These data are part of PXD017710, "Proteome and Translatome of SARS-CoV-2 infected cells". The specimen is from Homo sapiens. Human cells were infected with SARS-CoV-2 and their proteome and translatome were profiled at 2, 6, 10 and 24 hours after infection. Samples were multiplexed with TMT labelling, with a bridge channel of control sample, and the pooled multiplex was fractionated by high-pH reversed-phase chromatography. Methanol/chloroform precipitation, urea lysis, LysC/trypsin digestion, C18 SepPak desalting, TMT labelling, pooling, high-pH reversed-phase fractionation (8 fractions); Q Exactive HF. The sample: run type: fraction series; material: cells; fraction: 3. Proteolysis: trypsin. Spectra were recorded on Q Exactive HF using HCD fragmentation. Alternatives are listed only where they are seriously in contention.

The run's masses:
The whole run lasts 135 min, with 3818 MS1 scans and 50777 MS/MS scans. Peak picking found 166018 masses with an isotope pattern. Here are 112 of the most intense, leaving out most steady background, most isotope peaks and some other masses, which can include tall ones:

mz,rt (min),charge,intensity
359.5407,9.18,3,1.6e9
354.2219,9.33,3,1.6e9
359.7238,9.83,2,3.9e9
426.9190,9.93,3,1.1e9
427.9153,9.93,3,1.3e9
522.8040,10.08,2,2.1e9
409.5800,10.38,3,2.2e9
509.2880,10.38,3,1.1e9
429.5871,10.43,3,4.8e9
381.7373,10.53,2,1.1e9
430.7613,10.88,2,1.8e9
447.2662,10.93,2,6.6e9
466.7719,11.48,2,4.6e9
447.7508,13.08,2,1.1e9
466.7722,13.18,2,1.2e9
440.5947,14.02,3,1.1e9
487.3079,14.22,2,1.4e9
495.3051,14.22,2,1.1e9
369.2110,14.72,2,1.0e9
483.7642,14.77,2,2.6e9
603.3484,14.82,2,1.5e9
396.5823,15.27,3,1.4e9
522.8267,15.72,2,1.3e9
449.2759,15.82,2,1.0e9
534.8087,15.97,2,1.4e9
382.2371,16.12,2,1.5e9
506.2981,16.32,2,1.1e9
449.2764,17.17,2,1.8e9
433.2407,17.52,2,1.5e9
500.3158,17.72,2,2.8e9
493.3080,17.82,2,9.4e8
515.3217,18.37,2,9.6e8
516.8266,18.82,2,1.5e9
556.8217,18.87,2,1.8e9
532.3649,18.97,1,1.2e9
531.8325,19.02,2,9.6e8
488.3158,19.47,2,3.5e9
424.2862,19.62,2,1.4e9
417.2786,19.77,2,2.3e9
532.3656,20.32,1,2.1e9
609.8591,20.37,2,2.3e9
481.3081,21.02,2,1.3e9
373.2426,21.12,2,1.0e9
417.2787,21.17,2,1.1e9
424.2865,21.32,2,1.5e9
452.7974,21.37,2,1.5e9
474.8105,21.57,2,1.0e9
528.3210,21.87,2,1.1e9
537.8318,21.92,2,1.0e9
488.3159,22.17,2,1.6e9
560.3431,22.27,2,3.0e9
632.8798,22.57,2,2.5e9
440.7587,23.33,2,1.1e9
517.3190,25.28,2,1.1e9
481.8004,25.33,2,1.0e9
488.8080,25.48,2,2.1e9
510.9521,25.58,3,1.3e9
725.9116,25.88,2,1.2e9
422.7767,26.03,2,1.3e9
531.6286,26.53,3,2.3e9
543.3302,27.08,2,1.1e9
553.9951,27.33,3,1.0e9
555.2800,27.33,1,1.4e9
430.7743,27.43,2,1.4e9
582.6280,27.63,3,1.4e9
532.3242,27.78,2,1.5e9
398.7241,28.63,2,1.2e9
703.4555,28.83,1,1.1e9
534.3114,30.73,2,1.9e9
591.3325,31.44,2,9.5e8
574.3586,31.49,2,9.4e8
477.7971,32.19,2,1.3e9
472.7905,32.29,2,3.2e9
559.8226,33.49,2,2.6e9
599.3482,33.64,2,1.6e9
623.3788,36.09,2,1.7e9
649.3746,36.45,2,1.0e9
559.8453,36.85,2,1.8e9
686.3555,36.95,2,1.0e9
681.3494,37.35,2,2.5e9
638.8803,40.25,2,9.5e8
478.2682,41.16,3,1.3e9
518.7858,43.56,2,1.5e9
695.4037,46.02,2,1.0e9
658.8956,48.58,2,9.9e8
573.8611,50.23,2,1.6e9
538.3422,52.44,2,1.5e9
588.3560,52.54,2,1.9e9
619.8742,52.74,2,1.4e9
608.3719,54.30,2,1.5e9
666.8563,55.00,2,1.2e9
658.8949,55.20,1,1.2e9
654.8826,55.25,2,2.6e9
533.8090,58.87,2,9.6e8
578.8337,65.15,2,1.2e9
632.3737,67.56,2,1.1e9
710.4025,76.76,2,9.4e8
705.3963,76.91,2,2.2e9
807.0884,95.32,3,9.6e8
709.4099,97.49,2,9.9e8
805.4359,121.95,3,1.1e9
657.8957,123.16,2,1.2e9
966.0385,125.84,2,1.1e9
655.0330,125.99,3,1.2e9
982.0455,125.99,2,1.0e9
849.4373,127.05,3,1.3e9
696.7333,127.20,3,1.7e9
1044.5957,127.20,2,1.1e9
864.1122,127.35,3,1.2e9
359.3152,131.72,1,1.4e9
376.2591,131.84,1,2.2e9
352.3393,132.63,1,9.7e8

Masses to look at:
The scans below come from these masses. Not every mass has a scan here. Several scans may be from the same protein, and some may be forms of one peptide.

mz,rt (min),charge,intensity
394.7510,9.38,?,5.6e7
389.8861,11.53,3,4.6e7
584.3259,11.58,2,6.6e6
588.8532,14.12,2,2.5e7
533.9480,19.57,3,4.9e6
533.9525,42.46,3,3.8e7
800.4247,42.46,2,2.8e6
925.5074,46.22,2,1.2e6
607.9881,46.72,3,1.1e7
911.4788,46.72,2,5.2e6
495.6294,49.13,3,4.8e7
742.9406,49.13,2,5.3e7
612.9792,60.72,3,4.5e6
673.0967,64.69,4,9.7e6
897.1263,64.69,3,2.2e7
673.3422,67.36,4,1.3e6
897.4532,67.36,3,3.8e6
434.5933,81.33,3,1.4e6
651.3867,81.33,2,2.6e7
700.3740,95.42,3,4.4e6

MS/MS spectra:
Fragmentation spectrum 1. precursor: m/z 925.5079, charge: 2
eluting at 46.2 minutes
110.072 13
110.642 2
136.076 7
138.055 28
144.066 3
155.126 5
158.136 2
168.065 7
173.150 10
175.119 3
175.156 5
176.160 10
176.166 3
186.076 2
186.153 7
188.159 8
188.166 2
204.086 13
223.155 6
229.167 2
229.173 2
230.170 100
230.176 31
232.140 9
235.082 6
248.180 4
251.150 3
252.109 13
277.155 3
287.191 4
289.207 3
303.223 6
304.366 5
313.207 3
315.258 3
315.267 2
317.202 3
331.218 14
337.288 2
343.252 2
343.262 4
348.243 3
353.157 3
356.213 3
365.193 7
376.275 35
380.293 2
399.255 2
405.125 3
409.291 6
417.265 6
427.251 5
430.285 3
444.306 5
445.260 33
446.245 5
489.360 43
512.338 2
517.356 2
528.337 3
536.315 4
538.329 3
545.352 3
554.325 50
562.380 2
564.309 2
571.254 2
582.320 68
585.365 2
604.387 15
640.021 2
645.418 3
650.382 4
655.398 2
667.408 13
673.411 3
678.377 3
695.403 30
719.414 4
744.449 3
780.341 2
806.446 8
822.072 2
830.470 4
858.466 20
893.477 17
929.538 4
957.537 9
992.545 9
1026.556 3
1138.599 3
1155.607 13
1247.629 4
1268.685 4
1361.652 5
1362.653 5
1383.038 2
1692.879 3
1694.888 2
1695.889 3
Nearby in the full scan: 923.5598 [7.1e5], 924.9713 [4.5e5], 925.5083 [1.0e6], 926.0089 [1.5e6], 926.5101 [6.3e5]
Peak assignments:
230.170 → whole tag
582.320 → b3
554.325 → a3
489.360 → y2
376.275 → y1
445.260 → b2
695.403 → b4
858.466 → b5
893.477 → y6
604.387 → y3
331.218 → b1
1155.607 → y8
252.109 → internal-NH
667.408 → a4
110.072 → immonium H
992.545 → y7
957.537 → b6
806.446 → y5
365.193 → internal-NHI
136.076 → immonium Y
303.223 → a1
417.265 → a2
223.155 → internal-HI-CO
1362.653 → b10 iso1
427.251 → b2-H2O
1361.652 → b10
929.538 → a6
830.470 → a5
719.414 → y4
1268.685 → y9
405.125 → internal-SSDD
1026.556 → b7-H2O
251.150 → internal-HI
277.155 → internal-IY
678.377 → b4-NH3
564.309 → b3-H2O
Likeliest peptide: (+229.16)-TNHIYVSSDDIK(+229.16)
Probability correct: 0.99
Could also be: n/a

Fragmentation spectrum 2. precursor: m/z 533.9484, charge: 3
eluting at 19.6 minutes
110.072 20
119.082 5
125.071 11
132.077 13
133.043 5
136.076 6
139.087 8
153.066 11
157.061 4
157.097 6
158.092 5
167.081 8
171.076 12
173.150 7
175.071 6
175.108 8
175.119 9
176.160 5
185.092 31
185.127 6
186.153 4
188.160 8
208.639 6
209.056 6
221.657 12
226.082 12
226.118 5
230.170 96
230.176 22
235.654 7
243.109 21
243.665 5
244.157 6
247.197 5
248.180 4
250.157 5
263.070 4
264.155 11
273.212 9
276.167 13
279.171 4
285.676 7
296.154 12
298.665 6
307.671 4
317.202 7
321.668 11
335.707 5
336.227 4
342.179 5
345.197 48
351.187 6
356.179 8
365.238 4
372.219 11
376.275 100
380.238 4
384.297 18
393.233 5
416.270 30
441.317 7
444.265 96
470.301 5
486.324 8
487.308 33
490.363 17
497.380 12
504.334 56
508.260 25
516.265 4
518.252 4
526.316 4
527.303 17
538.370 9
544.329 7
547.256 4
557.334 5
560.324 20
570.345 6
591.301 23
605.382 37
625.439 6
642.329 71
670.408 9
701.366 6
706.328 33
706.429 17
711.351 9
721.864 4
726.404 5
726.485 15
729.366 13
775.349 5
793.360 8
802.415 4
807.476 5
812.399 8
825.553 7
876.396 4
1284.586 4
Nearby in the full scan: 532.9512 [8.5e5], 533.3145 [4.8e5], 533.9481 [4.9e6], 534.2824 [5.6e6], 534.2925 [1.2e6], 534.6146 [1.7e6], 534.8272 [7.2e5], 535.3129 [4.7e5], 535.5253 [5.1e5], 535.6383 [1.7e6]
Peak assignments:
376.275 → y1
444.265 → b2
230.170 → whole tag
642.329 → b4-CH4SO
504.334 → y2
345.197 → b1
605.382 → y3
487.308 → y2-NH3
706.328 → b4
416.270 → a2
591.301 → b3
527.303 → b3-CH4SO
706.429 → y4
729.366 → b5-CH4SO
793.360 → b5
486.324 → y2-H2O
317.202 → a1
244.157 → y2-NH3^2+
775.349 → b5-H2O
807.476 → y5
876.396 → b6-H2O
Likeliest peptide: (+229.16)-DVM(+15.99)DSTTTQK(+229.16)
Probability correct: 0.99
Could also be: n/a

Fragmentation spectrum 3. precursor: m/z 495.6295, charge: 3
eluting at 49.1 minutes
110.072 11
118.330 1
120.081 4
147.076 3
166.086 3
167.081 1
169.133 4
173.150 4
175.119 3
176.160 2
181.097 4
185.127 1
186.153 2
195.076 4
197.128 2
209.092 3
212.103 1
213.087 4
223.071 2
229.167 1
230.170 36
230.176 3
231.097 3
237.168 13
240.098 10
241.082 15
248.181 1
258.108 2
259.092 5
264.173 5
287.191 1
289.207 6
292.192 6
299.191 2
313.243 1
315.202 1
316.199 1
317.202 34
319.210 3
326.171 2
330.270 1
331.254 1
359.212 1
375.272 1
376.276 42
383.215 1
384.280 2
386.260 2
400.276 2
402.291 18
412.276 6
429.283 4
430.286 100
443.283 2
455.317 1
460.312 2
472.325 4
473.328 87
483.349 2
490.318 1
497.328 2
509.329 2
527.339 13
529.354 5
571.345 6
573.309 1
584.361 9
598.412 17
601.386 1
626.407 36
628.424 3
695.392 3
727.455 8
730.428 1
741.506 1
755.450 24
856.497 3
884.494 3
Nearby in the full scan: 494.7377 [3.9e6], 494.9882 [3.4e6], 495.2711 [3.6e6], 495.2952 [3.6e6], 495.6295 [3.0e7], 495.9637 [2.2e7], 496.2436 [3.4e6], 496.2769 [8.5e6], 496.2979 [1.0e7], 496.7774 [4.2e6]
Peak assignments:
430.286 → b2
473.328 → y2
376.276 → y1
230.170 → whole tag
626.407 → b4
317.202 → b1
755.450 → b5
402.291 → a2
598.412 → a4
241.082 → internal-EE-H2O
237.168 → y2^2+
527.339 → b3
240.098 → internal-EQ-H2O
584.361 → y3-NH3
727.455 → a5
412.276 → b2-H2O
289.207 → a1
259.092 → internal-EE
169.133 → internal-PV-CO
884.494 → b6
856.497 → a6
231.097 → internal-EE-CO
326.171 → internal-PVE
258.108 → internal-EQ
197.128 → internal-PV
509.329 → b3-H2O
730.428 → y4
455.317 → y2-H2O
601.386 → y3
Likeliest peptide: (+229.16)-SLPVEEQPK(+229.16)
Probability correct: 0.99
Could also be: n/a

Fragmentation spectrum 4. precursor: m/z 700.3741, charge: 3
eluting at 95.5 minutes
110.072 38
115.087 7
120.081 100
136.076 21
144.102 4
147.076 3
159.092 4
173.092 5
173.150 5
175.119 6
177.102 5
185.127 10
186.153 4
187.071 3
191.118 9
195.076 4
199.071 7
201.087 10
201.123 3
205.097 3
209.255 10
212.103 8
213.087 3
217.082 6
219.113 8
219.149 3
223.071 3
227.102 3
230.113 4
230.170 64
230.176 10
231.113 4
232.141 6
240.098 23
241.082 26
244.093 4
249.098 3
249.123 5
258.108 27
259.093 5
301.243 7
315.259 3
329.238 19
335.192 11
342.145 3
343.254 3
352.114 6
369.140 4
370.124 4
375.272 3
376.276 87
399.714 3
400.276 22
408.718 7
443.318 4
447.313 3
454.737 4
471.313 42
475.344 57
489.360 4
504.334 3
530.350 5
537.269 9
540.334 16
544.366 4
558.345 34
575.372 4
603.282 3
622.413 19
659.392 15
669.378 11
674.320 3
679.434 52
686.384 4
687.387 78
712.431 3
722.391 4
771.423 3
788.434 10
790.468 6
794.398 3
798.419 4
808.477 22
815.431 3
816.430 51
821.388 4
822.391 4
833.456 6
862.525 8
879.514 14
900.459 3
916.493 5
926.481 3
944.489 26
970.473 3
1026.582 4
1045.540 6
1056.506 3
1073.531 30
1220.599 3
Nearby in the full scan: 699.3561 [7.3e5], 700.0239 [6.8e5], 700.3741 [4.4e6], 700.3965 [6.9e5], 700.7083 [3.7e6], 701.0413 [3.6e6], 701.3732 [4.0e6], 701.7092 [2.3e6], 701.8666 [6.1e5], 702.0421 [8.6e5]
Peak assignments:
120.081 → immonium F
376.276 → y1
687.387 → b5
230.170 → whole tag
475.344 → y2
679.434 → y4
816.430 → b6
471.313 → b3
558.345 → b4
1073.531 → b8
258.108 → internal-EQ
241.082 → internal-EE-H2O
944.489 → b7
240.098 → internal-EQ-H2O
400.276 → b2
808.477 → y5
329.238 → b1
622.413 → y3
540.334 → b4-H2O
659.392 → a5
879.514 → y6
669.378 → b5-H2O
788.434 → a6
201.087 → internal-AE
191.118 → internal-FA-CO
219.113 → internal-FA
212.103 → internal-AAS-H2O
301.243 → a1
199.071 → internal-SE-H2O
217.082 → internal-SE
790.468 → y5-H2O
1045.540 → a8
259.093 → internal-EE
173.092 → internal-AE-CO
916.493 → a7
177.102 → internal-GF-CO
530.350 → a4
1026.582 → y7
798.419 → b6-H2O
443.318 → a3
230.113 → internal-AAS
1056.506 → b8-NH3
205.097 → internal-GF
926.481 → b7-H2O
1220.599 → b9
187.071 → internal-EG
Likeliest peptide: (+229.16)-VAASEEQEFAEGFVK(+229.16)
Probability correct: 0.99
Could also be: n/a

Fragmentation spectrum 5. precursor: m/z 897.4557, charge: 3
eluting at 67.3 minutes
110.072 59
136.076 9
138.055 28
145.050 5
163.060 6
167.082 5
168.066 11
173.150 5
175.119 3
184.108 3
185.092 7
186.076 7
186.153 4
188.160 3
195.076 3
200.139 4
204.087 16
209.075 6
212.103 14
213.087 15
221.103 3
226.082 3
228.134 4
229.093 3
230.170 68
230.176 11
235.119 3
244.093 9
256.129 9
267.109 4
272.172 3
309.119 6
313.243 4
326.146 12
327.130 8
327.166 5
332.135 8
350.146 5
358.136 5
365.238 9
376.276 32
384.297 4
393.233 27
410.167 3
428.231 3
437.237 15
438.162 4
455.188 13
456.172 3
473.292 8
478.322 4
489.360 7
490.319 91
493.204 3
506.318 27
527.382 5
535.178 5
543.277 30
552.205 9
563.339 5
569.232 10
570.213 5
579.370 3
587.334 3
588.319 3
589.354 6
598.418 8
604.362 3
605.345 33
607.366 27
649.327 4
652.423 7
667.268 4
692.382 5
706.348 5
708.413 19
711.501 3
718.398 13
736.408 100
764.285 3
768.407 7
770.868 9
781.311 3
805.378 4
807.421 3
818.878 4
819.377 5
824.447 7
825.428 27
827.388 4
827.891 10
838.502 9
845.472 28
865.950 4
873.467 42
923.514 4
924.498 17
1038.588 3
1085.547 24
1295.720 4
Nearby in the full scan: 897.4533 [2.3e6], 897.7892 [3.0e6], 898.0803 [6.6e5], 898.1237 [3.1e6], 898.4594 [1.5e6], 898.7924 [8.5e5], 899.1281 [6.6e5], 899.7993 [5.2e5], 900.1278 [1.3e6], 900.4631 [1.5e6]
Peak assignments:
736.408 → b4
490.319 → y2
230.170 → whole tag
110.072 → immonium H
873.467 → b5
605.345 → y3
376.276 → y1
543.277 → b7^2+
845.472 → a5
607.366 → b3
506.318 → b2
393.233 → b1
825.428 → y5
1085.547 → b7
708.413 → a4
924.498 → y6
437.237 → b5^2+
213.087 → internal-PD
212.103 → internal-PN
718.398 → b4-H2O
455.188 → internal-PNNE
326.146 → internal-PNN
569.232 → internal-PNNEN
136.076 → immonium Y
244.093 → internal-NE
365.238 → a1
327.130 → internal-DPN
473.292 → y2-NH3
185.092 → internal-PD-CO
768.407 → y4
589.354 → b3-H2O
819.377 → b12-NH3^2+ iso1
358.136 → internal-NNE
350.146 → internal-HPD
478.322 → a2
818.878 → b12-NH3^2+
267.109 → internal-EH
667.268 → internal-PDPNNE
827.388 → b12^2+
228.134 → internal-NI
200.139 → internal-NI-CO
588.319 → y3-NH3
235.119 → internal-HP
226.082 → internal-NE-H2O
428.231 → b5-H2O^2+
184.108 → internal-PN-CO
229.093 → internal-NN
579.370 → a3
587.334 → y3-H2O
Likeliest peptide: (+229.16)-YLTEHPDPNNENIVGYN(+0.98)NK(+229.16)
Probability correct: 0.99
Could also be: n/a

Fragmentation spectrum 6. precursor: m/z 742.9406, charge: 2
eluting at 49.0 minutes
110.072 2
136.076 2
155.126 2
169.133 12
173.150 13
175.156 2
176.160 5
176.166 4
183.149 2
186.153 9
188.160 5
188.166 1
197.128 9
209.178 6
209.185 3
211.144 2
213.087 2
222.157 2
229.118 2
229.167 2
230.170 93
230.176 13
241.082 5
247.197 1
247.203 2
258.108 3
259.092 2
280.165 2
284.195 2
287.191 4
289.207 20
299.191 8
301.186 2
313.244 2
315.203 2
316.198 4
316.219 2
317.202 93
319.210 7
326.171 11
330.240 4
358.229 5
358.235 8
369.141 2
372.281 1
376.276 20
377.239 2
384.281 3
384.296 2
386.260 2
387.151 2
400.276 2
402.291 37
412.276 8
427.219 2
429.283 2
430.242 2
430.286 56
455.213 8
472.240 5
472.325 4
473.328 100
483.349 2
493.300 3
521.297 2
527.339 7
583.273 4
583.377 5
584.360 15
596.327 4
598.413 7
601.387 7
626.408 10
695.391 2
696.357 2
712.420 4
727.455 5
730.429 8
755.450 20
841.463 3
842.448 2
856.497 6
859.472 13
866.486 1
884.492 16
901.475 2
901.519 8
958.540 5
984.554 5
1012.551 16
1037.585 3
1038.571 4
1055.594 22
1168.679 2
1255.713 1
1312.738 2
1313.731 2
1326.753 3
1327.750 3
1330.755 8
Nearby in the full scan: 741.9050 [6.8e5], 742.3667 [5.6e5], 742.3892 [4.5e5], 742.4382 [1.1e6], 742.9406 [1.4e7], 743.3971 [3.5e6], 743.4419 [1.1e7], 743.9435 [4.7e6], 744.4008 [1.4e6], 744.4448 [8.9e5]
Same neutral mass as scan 3, in a different charge state and at about the same time. Shared peaks include that scan's b3, b4, b5, b6, y1, y2, y3 and y4.
Peak assignments:
473.328 → y2
230.170 → whole tag
317.202 → b1
430.286 → b2
402.291 → a2
1055.594 → y7
376.276 → y1
755.450 → b5
289.207 → a1
884.492 → b6
1012.551 → b7
584.360 → y3-NH3
859.472 → y5
169.133 → internal-PV-CO
326.171 → internal-PVE
626.408 → b4
197.128 → internal-PV
730.429 → y4
455.213 → internal-PVEE
412.276 → b2-H2O
598.413 → a4
601.387 → y3
527.339 → b3
856.497 → a6
583.377 → y3-H2O
241.082 → internal-EE-H2O
727.455 → a5
984.554 → a7
958.540 → y6
583.273 → internal-PVEEQ
712.420 → y4-H2O
1038.571 → y7-NH3
841.463 → y5-H2O
1037.585 → y7-H2O
258.108 → internal-EQ
430.242 → y5^2+
842.448 → y5-NH3
1168.679 → y8
369.141 → internal-EEQ-H2O
387.151 → internal-EEQ
229.118 → internal-VE
259.092 → internal-EE
183.149 → internal-LP-CO
211.144 → internal-LP
866.486 → b6-H2O
Likeliest peptide: (+229.16)-SLPVEEQPK(+229.16)
Probability correct: 0.99
Could also be: n/a

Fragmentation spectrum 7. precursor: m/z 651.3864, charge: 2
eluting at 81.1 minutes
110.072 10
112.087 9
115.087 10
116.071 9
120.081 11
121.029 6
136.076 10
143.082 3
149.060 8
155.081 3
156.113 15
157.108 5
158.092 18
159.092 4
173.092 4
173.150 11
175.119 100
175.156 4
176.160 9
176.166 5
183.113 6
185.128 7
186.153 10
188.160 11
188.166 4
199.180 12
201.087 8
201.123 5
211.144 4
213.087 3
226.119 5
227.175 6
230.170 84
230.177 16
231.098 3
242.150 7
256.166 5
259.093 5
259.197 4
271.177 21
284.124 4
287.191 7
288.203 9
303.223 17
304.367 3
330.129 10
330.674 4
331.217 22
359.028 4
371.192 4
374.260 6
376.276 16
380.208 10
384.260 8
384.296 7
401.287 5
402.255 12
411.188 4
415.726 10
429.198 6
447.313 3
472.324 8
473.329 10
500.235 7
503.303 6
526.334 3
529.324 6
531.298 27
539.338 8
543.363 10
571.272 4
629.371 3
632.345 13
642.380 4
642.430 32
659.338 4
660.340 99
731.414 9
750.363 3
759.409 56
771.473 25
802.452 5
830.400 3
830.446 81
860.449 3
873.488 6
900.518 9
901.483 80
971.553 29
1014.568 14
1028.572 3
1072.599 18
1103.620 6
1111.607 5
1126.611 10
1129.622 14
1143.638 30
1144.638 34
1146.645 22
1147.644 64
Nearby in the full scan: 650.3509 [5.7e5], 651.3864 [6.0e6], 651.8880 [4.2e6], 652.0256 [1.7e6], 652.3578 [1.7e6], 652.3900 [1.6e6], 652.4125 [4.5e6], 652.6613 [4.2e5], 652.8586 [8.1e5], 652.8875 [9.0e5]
Peak assignments:
175.119 → y1
660.340 → b4
230.170 → whole tag
830.446 → b6
901.483 → b7
759.409 → b5
642.430 → y6
971.553 → y9
531.298 → b3
771.473 → y7
331.217 → b1
271.177 → y2-NH3
158.092 → y1-NH3
303.223 → a1
1014.568 → b8
632.345 → a4
199.180 → internal-LI-CO
402.255 → b2
543.363 → y5
115.087 → internal-AA-CO
330.129 → internal-AEE
288.203 → y2
112.087 → immonium R-NH3
731.414 → a5
900.518 → y8
384.260 → y3-NH3
472.324 → y4
201.087 → internal-AE
242.150 → internal-VAA
185.128 → internal-AL
227.175 → internal-LI
503.303 → a3
374.260 → a2
873.488 → a7
429.198 → internal-AEEV
157.108 → y1-H2O
802.452 → a6
256.166 → internal-AAL
401.287 → y3
259.093 → internal-EE
173.092 → internal-AE-CO
371.192 → internal-EVAA
642.380 → precursor-H2O^2+
143.082 → internal-AA
231.098 → internal-EE-CO
526.334 → y5-NH3
Likeliest peptide: (+229.16)-TAEEVAALIR
Probability correct: 0.99
Could also be: n/a

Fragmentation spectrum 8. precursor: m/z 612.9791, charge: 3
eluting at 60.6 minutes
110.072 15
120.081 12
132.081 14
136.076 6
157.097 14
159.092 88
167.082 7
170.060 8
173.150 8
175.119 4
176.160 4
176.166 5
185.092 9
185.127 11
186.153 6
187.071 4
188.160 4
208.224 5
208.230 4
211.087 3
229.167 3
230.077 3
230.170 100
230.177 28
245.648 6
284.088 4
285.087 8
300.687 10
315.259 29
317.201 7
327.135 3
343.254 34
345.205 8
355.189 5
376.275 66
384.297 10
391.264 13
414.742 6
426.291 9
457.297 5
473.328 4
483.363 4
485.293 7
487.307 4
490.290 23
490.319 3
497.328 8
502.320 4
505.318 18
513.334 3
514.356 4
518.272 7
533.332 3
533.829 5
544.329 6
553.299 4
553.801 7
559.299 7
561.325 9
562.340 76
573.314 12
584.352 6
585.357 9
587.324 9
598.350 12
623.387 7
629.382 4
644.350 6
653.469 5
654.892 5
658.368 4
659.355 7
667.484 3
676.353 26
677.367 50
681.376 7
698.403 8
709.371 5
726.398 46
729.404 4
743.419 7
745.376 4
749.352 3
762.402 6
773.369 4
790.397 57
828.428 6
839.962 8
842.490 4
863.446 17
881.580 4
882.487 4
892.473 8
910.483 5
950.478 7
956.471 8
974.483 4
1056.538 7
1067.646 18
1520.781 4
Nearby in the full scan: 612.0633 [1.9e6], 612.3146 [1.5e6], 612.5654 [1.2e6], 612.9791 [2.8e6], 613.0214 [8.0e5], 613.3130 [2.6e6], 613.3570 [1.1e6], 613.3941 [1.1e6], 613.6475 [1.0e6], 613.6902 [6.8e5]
Peak assignments:
230.170 → whole tag
159.092 → immonium W
562.340 → y3
376.275 → y1
790.397 → b5
677.367 → y4
726.398 → b5-CH4SO
343.254 → b1
315.259 → a1
676.353 → b4
490.290 → b2
505.318 → y2
863.446 → y5
157.097 → internal-PS-CO
185.092 → internal-PS
561.325 → b3
426.291 → b2-CH4SO
956.471 → b7-H2O
497.328 → b3-CH4SO
167.082 → internal-PS-H2O
950.478 → y6
659.355 → y4-H2O
762.402 → a5
544.329 → y3-H2O
910.483 → b7-CH4SO
187.071 → internal-AD
773.369 → b5-NH3
974.483 → b7
487.307 → y2-H2O
230.077 → internal-DN
533.332 → a3
Likeliest peptide: (+229.16)-IM(+15.99)ADNPSWDGEK(+229.16)
Probability correct: 0.99
Could also be: n/a

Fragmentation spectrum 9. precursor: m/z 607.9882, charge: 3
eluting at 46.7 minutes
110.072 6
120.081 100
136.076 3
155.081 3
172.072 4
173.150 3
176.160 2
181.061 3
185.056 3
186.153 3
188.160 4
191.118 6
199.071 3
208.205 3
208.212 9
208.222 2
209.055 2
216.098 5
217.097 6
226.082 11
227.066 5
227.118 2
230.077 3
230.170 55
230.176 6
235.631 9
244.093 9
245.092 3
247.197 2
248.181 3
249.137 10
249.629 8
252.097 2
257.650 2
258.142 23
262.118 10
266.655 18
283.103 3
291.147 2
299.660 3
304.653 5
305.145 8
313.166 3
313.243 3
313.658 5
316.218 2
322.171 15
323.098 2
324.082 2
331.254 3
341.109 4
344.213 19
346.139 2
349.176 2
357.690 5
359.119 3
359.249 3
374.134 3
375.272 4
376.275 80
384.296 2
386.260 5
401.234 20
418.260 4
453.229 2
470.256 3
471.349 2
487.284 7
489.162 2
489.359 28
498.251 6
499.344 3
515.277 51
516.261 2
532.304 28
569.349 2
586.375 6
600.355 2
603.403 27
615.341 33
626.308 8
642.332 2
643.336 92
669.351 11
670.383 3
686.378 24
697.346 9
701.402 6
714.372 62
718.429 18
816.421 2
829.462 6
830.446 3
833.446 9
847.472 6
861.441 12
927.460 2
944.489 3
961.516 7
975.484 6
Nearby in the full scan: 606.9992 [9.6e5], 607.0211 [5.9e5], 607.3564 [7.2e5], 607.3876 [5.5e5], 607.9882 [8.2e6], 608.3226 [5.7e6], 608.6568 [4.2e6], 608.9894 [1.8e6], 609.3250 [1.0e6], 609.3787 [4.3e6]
Peak assignments:
120.081 → immonium F
643.336 → b4
376.275 → y1
714.372 → b5
230.170 → whole tag
515.277 → b3
615.341 → a4
489.359 → y2
603.403 → y3
686.378 → a5
401.234 → b2
344.213 → b1
718.429 → y4
861.441 → b6
226.082 → internal-NE-H2O
262.118 → internal-FN
244.093 → internal-NE
697.346 → b5-NH3
833.446 → a6
626.308 → b4-NH3
487.284 → a3
961.516 → y6
975.484 → b7
847.472 → y5
586.375 → y3-NH3
498.251 → b3-NH3
701.402 → y4-NH3
829.462 → y5-H2O
216.098 → internal-NE-CO
172.072 → internal-GN
341.109 → internal-NED-H2O
944.489 → y6-NH3
359.249 → y1-NH3
230.077 → internal-DN
359.119 → internal-NED
830.446 → y5-NH3
316.218 → a1
471.349 → y2-H2O
Likeliest peptide: (+229.16)-NGNQAFNEDNLK(+229.16)
Probability correct: 0.99
Could also be: n/a

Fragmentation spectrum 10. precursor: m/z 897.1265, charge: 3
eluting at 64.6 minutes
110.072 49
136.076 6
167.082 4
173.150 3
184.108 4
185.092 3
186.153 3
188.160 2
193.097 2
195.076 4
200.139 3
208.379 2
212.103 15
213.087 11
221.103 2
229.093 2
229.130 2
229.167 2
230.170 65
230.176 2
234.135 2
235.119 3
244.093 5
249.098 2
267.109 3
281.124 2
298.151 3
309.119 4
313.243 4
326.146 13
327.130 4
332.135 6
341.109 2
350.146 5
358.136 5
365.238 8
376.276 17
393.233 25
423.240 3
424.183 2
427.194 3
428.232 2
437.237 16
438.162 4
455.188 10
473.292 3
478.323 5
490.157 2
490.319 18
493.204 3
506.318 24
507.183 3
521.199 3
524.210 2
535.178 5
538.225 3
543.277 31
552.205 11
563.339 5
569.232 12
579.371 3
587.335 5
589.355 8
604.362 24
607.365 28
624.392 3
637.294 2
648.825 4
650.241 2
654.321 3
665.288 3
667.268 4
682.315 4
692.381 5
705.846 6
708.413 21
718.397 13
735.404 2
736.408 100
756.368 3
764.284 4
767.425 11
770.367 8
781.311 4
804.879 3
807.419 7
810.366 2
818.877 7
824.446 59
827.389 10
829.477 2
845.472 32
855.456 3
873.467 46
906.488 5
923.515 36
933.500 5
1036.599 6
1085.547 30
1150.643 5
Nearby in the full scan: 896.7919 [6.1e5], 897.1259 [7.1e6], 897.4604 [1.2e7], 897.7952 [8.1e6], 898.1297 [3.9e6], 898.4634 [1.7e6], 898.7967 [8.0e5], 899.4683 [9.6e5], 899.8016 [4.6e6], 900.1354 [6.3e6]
Against scan 5, the neutral mass is about 0.99 Da lighter. The peaks in common include scan 5's b4, b5, b5^2+, b7, b7^2+, b12^2+, y1 and y2. Shifted by that mass: scan 5's y3 to 604.362, y4 to 767.425, y5 to 824.446, y6 to 923.515.
Peak assignments:
736.408 → b4
230.170 → whole tag
824.446 → y5
110.072 → immonium H
873.467 → b5
923.515 → y6
845.472 → a5
543.277 → b7^2+
1085.547 → b7
607.365 → b3
393.233 → b1
604.362 → y3
506.318 → b2
708.413 → a4
490.319 → y2
376.276 → y1
437.237 → b5^2+
212.103 → internal-PN
326.146 → internal-PNN
718.397 → b4-H2O
569.232 → internal-PNNEN
767.425 → y4
213.087 → internal-PD
455.188 → internal-PNNE
827.389 → b12^2+
770.367 → b11^2+
365.238 → a1
589.355 → b3-H2O
818.877 → b12-NH3^2+
807.419 → y5-NH3
1036.599 → y7
705.846 → b10^2+
136.076 → immonium Y
244.093 → internal-NE
350.146 → internal-HPD
358.136 → internal-NNE
587.335 → y3-NH3
1150.643 → y8
906.488 → y6-NH3
478.323 → a2
667.268 → internal-PDPNNE
648.825 → b9^2+
682.315 → internal-PNNENI
327.130 → internal-DPN
184.108 → internal-PN-CO
185.092 → internal-PD-CO
473.292 → y2-NH3
235.119 → internal-HP
579.371 → a3
855.456 → b5-H2O
267.109 → internal-EH
538.225 → internal-PDPNN
428.232 → b5-H2O^2+
424.183 → internal-PDPN
249.098 → internal-EH-H2O
229.093 → internal-NN
Likeliest peptide: (+229.16)-YLTEHPDPNNENIVGYNNK(+229.16)
Probability correct: 0.99
Could also be: n/a

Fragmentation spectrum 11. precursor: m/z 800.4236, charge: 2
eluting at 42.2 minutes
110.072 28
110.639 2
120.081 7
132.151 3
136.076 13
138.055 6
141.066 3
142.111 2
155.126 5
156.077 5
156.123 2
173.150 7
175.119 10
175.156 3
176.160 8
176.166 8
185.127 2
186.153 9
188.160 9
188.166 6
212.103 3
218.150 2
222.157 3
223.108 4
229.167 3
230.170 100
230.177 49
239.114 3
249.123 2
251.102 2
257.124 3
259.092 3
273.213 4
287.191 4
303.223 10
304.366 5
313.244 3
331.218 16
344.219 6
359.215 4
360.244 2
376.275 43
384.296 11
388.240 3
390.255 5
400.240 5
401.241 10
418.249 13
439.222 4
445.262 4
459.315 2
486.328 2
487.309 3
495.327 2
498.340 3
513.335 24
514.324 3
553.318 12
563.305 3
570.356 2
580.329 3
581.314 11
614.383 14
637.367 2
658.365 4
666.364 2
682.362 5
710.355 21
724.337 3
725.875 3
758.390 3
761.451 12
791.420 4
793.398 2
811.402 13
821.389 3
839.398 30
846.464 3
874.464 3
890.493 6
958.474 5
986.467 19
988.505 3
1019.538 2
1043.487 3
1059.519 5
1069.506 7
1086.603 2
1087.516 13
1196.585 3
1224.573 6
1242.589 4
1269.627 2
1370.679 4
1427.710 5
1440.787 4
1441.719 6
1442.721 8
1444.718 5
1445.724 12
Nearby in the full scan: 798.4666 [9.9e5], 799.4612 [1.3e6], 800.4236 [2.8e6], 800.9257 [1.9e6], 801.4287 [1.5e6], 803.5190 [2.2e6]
Peak assignments:
230.170 → whole tag
376.275 → y1
839.398 → b5
110.072 → immonium H
513.335 → y2
710.355 → b4
986.467 → b6
331.218 → b1
614.383 → y3
136.076 → immonium Y
811.402 → a5
1087.516 → b7
418.249 → b2
553.318 → a3
761.451 → y4
581.314 → b3
303.223 → a1
1069.506 → b7-H2O
120.081 → immonium F
890.493 → y5
1224.573 → b8
682.362 → a4
1059.519 → a7
400.240 → b2-H2O
390.255 → a2
958.474 → a6
791.420 → precursor-H2O^2+
223.108 → internal-SY-CO
563.305 → b3-H2O
1196.585 → a8
259.092 → internal-EE
239.114 → internal-TH
821.389 → b5-H2O
251.102 → internal-SY
249.123 → internal-FT
1269.627 → y8
1019.538 → y6
495.327 → y2-H2O
Likeliest peptide: (+229.16)-TSYEEFTHK(+229.16)
Probability correct: 0.99
Could also be: n/a

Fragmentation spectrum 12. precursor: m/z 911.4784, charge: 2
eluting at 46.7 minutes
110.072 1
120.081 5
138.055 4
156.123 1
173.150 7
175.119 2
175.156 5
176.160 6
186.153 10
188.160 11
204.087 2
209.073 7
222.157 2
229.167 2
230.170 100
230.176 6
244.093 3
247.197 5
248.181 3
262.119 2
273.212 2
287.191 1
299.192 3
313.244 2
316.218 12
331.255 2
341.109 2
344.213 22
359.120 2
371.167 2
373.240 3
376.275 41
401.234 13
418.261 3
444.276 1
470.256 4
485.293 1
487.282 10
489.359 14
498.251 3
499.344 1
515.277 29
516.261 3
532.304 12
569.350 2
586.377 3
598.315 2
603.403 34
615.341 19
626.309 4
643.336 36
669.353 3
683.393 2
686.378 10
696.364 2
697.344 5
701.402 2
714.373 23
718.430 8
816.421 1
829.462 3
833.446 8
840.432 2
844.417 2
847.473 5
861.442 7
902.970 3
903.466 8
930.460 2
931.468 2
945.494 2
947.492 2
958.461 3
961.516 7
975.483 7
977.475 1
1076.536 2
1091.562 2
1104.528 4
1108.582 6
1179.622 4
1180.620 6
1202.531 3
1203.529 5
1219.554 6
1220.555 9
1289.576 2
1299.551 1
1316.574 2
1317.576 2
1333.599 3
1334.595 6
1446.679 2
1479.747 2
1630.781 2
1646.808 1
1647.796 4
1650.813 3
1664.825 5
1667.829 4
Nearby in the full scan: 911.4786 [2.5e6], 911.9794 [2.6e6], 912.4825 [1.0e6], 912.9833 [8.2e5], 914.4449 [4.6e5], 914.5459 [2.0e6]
The same neutral mass as scan 9, in a different charge state and at about the same time. The peaks in common include that scan's b6, b7, y1, y2, y3, y4, y5 and y6.
Peak assignments:
230.170 → whole tag
376.275 → y1
643.336 → b4
603.403 → y3
515.277 → b3
714.373 → b5
344.213 → b1
615.341 → a4
489.359 → y2
401.234 → b2
316.218 → a1
686.378 → a5
487.282 → a3
1220.555 → b9 iso1
718.430 → y4
833.446 → a6
861.442 → b6
975.483 → b7
961.516 → y6
1108.582 → y7
1219.554 → b9
847.473 → y5
697.344 → b5-NH3
120.081 → immonium F
1179.622 → y8
1104.528 → b8
626.309 → b4-NH3
373.240 → a2
1333.599 → b10
902.970 → precursor-NH3^2+
958.461 → b7-NH3
244.093 → internal-NE
586.377 → y3-NH3
498.251 → b3-NH3
1202.531 → b9-NH3
829.462 → y5-H2O
1317.576 → b10-NH3 iso1
844.417 → b6-NH3
1316.574 → b10-NH3
1076.536 → a8
262.119 → internal-FN
341.109 → internal-NED-H2O
701.402 → y4-NH3
359.120 → internal-NED
1091.562 → y7-NH3
696.364 → b5-H2O
947.492 → a7
371.167 → internal-GNQA
1446.679 → b11
Likeliest peptide: (+229.16)-NGNQAFNEDNLK(+229.16)
Probability correct: 0.99
Could also be: n/a

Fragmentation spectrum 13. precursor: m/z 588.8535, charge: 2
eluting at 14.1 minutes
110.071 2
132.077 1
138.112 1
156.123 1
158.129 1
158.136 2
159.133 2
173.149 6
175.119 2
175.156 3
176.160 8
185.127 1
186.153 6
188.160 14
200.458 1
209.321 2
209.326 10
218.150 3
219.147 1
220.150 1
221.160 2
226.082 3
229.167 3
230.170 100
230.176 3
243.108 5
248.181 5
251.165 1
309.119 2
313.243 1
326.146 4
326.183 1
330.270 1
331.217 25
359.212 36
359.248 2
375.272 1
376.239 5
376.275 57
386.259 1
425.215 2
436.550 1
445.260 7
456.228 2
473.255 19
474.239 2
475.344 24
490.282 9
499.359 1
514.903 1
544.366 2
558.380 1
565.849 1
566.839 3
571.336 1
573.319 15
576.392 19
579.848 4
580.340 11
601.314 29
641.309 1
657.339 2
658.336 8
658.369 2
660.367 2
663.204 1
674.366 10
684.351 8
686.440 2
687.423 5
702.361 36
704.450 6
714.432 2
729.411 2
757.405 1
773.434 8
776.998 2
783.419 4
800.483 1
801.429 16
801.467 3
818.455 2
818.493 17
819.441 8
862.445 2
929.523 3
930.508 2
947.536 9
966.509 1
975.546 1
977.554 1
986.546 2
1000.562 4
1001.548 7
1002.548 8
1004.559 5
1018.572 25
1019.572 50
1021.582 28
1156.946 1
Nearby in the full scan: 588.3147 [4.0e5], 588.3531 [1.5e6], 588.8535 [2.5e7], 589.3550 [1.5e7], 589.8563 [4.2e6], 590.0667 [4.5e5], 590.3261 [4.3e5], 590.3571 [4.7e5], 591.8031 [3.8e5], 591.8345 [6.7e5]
Peak assignments: no ion series assigned
Likeliest peptide: no reliable match

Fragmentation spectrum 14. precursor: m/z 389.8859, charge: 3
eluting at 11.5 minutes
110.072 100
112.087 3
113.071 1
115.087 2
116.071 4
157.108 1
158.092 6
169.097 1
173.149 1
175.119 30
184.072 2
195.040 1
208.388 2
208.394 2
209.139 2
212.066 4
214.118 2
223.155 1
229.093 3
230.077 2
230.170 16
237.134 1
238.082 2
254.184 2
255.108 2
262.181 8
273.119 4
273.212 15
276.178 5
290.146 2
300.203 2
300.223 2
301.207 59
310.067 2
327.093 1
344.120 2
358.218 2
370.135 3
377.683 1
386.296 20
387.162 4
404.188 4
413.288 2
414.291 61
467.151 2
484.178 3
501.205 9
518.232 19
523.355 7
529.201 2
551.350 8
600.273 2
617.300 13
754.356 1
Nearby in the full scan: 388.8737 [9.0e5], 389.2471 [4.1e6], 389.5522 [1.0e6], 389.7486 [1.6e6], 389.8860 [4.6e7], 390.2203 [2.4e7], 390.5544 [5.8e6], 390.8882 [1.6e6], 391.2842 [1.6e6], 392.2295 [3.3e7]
Peak assignments:
110.072 → immonium H
414.291 → b2
301.207 → b1
175.119 → y1
386.296 → a2
518.232 → y4
230.170 → whole tag
273.212 → a1
617.300 → y5
501.205 → y4-NH3
551.350 → b3
523.355 → a3
158.092 → y1-NH3
276.178 → b3^2+
387.162 → y3-NH3
273.119 → y2-NH3
404.188 → y3
112.087 → immonium R-NH3
229.093 → internal-NN
290.146 → y2
230.077 → internal-ND
209.139 → internal-HV-CO
600.273 → y5-NH3
214.118 → internal-VN
344.120 → internal-NND
754.356 → y6
237.134 → internal-HV
377.683 → y6^2+
157.108 → y1-H2O
Likeliest peptide: (+229.16)-ALHVNNDR
Probability correct: 0.99
Could also be: n/a

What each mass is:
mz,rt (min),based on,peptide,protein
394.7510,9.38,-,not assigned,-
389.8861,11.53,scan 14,(+229.16)-ALHVNNDR,PRPF8
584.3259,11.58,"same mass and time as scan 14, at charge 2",(+229.16)-ALHVNNDR,PRPF8
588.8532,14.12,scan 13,not assigned,-
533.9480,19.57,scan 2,(+229.16)-DVM(+15.99)DSTTTQK(+229.16),PRPF8
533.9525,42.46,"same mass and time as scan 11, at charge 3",(+229.16)-TSYEEFTHK(+229.16),PRPF8
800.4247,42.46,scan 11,(+229.16)-TSYEEFTHK(+229.16),PRPF8
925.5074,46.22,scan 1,(+229.16)-TNHIYVSSDDIK(+229.16),PRPF8
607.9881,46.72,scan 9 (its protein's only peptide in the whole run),(+229.16)-NGNQAFNEDNLK(+229.16),LAMTOR2 (rests on one peptide)
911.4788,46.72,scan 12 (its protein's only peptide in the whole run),(+229.16)-NGNQAFNEDNLK(+229.16),LAMTOR2 (rests on one peptide)
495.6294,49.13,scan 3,(+229.16)-SLPVEEQPK(+229.16),PRPF8
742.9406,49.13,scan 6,(+229.16)-SLPVEEQPK(+229.16),PRPF8
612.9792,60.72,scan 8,(+229.16)-IM(+15.99)ADNPSWDGEK(+229.16),PRPF8
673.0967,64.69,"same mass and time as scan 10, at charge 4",(+229.16)-YLTEHPDPNNENIVGYNNK(+229.16),PRPF8
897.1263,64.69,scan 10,(+229.16)-YLTEHPDPNNENIVGYNNK(+229.16),PRPF8
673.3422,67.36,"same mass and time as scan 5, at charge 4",(+229.16)-YLTEHPDPNNENIVGYN(+0.98)NK(+229.16),PRPF8
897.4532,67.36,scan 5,(+229.16)-YLTEHPDPNNENIVGYN(+0.98)NK(+229.16),PRPF8
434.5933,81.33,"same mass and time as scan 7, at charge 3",(+229.16)-TAEEVAALIR,PRPF8
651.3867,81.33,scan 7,(+229.16)-TAEEVAALIR,PRPF8
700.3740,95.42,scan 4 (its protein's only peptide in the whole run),(+229.16)-VAASEEQEFAEGFVK(+229.16),JUND (rests on one peptide)

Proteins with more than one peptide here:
- Scans 1, 2, 3, 5, 6, 7, 8, 10, 11 and 14: 8 peptides of Pre-mRNA-processing-splicing factor 8 (PRPF8, Q6P2Q9). These scans cover residues 1113-1131, 1202-1210, 1650-1659, 1841-1859, 1942-1949, 2087-2098 and 2199-2210 of its 2335 residues.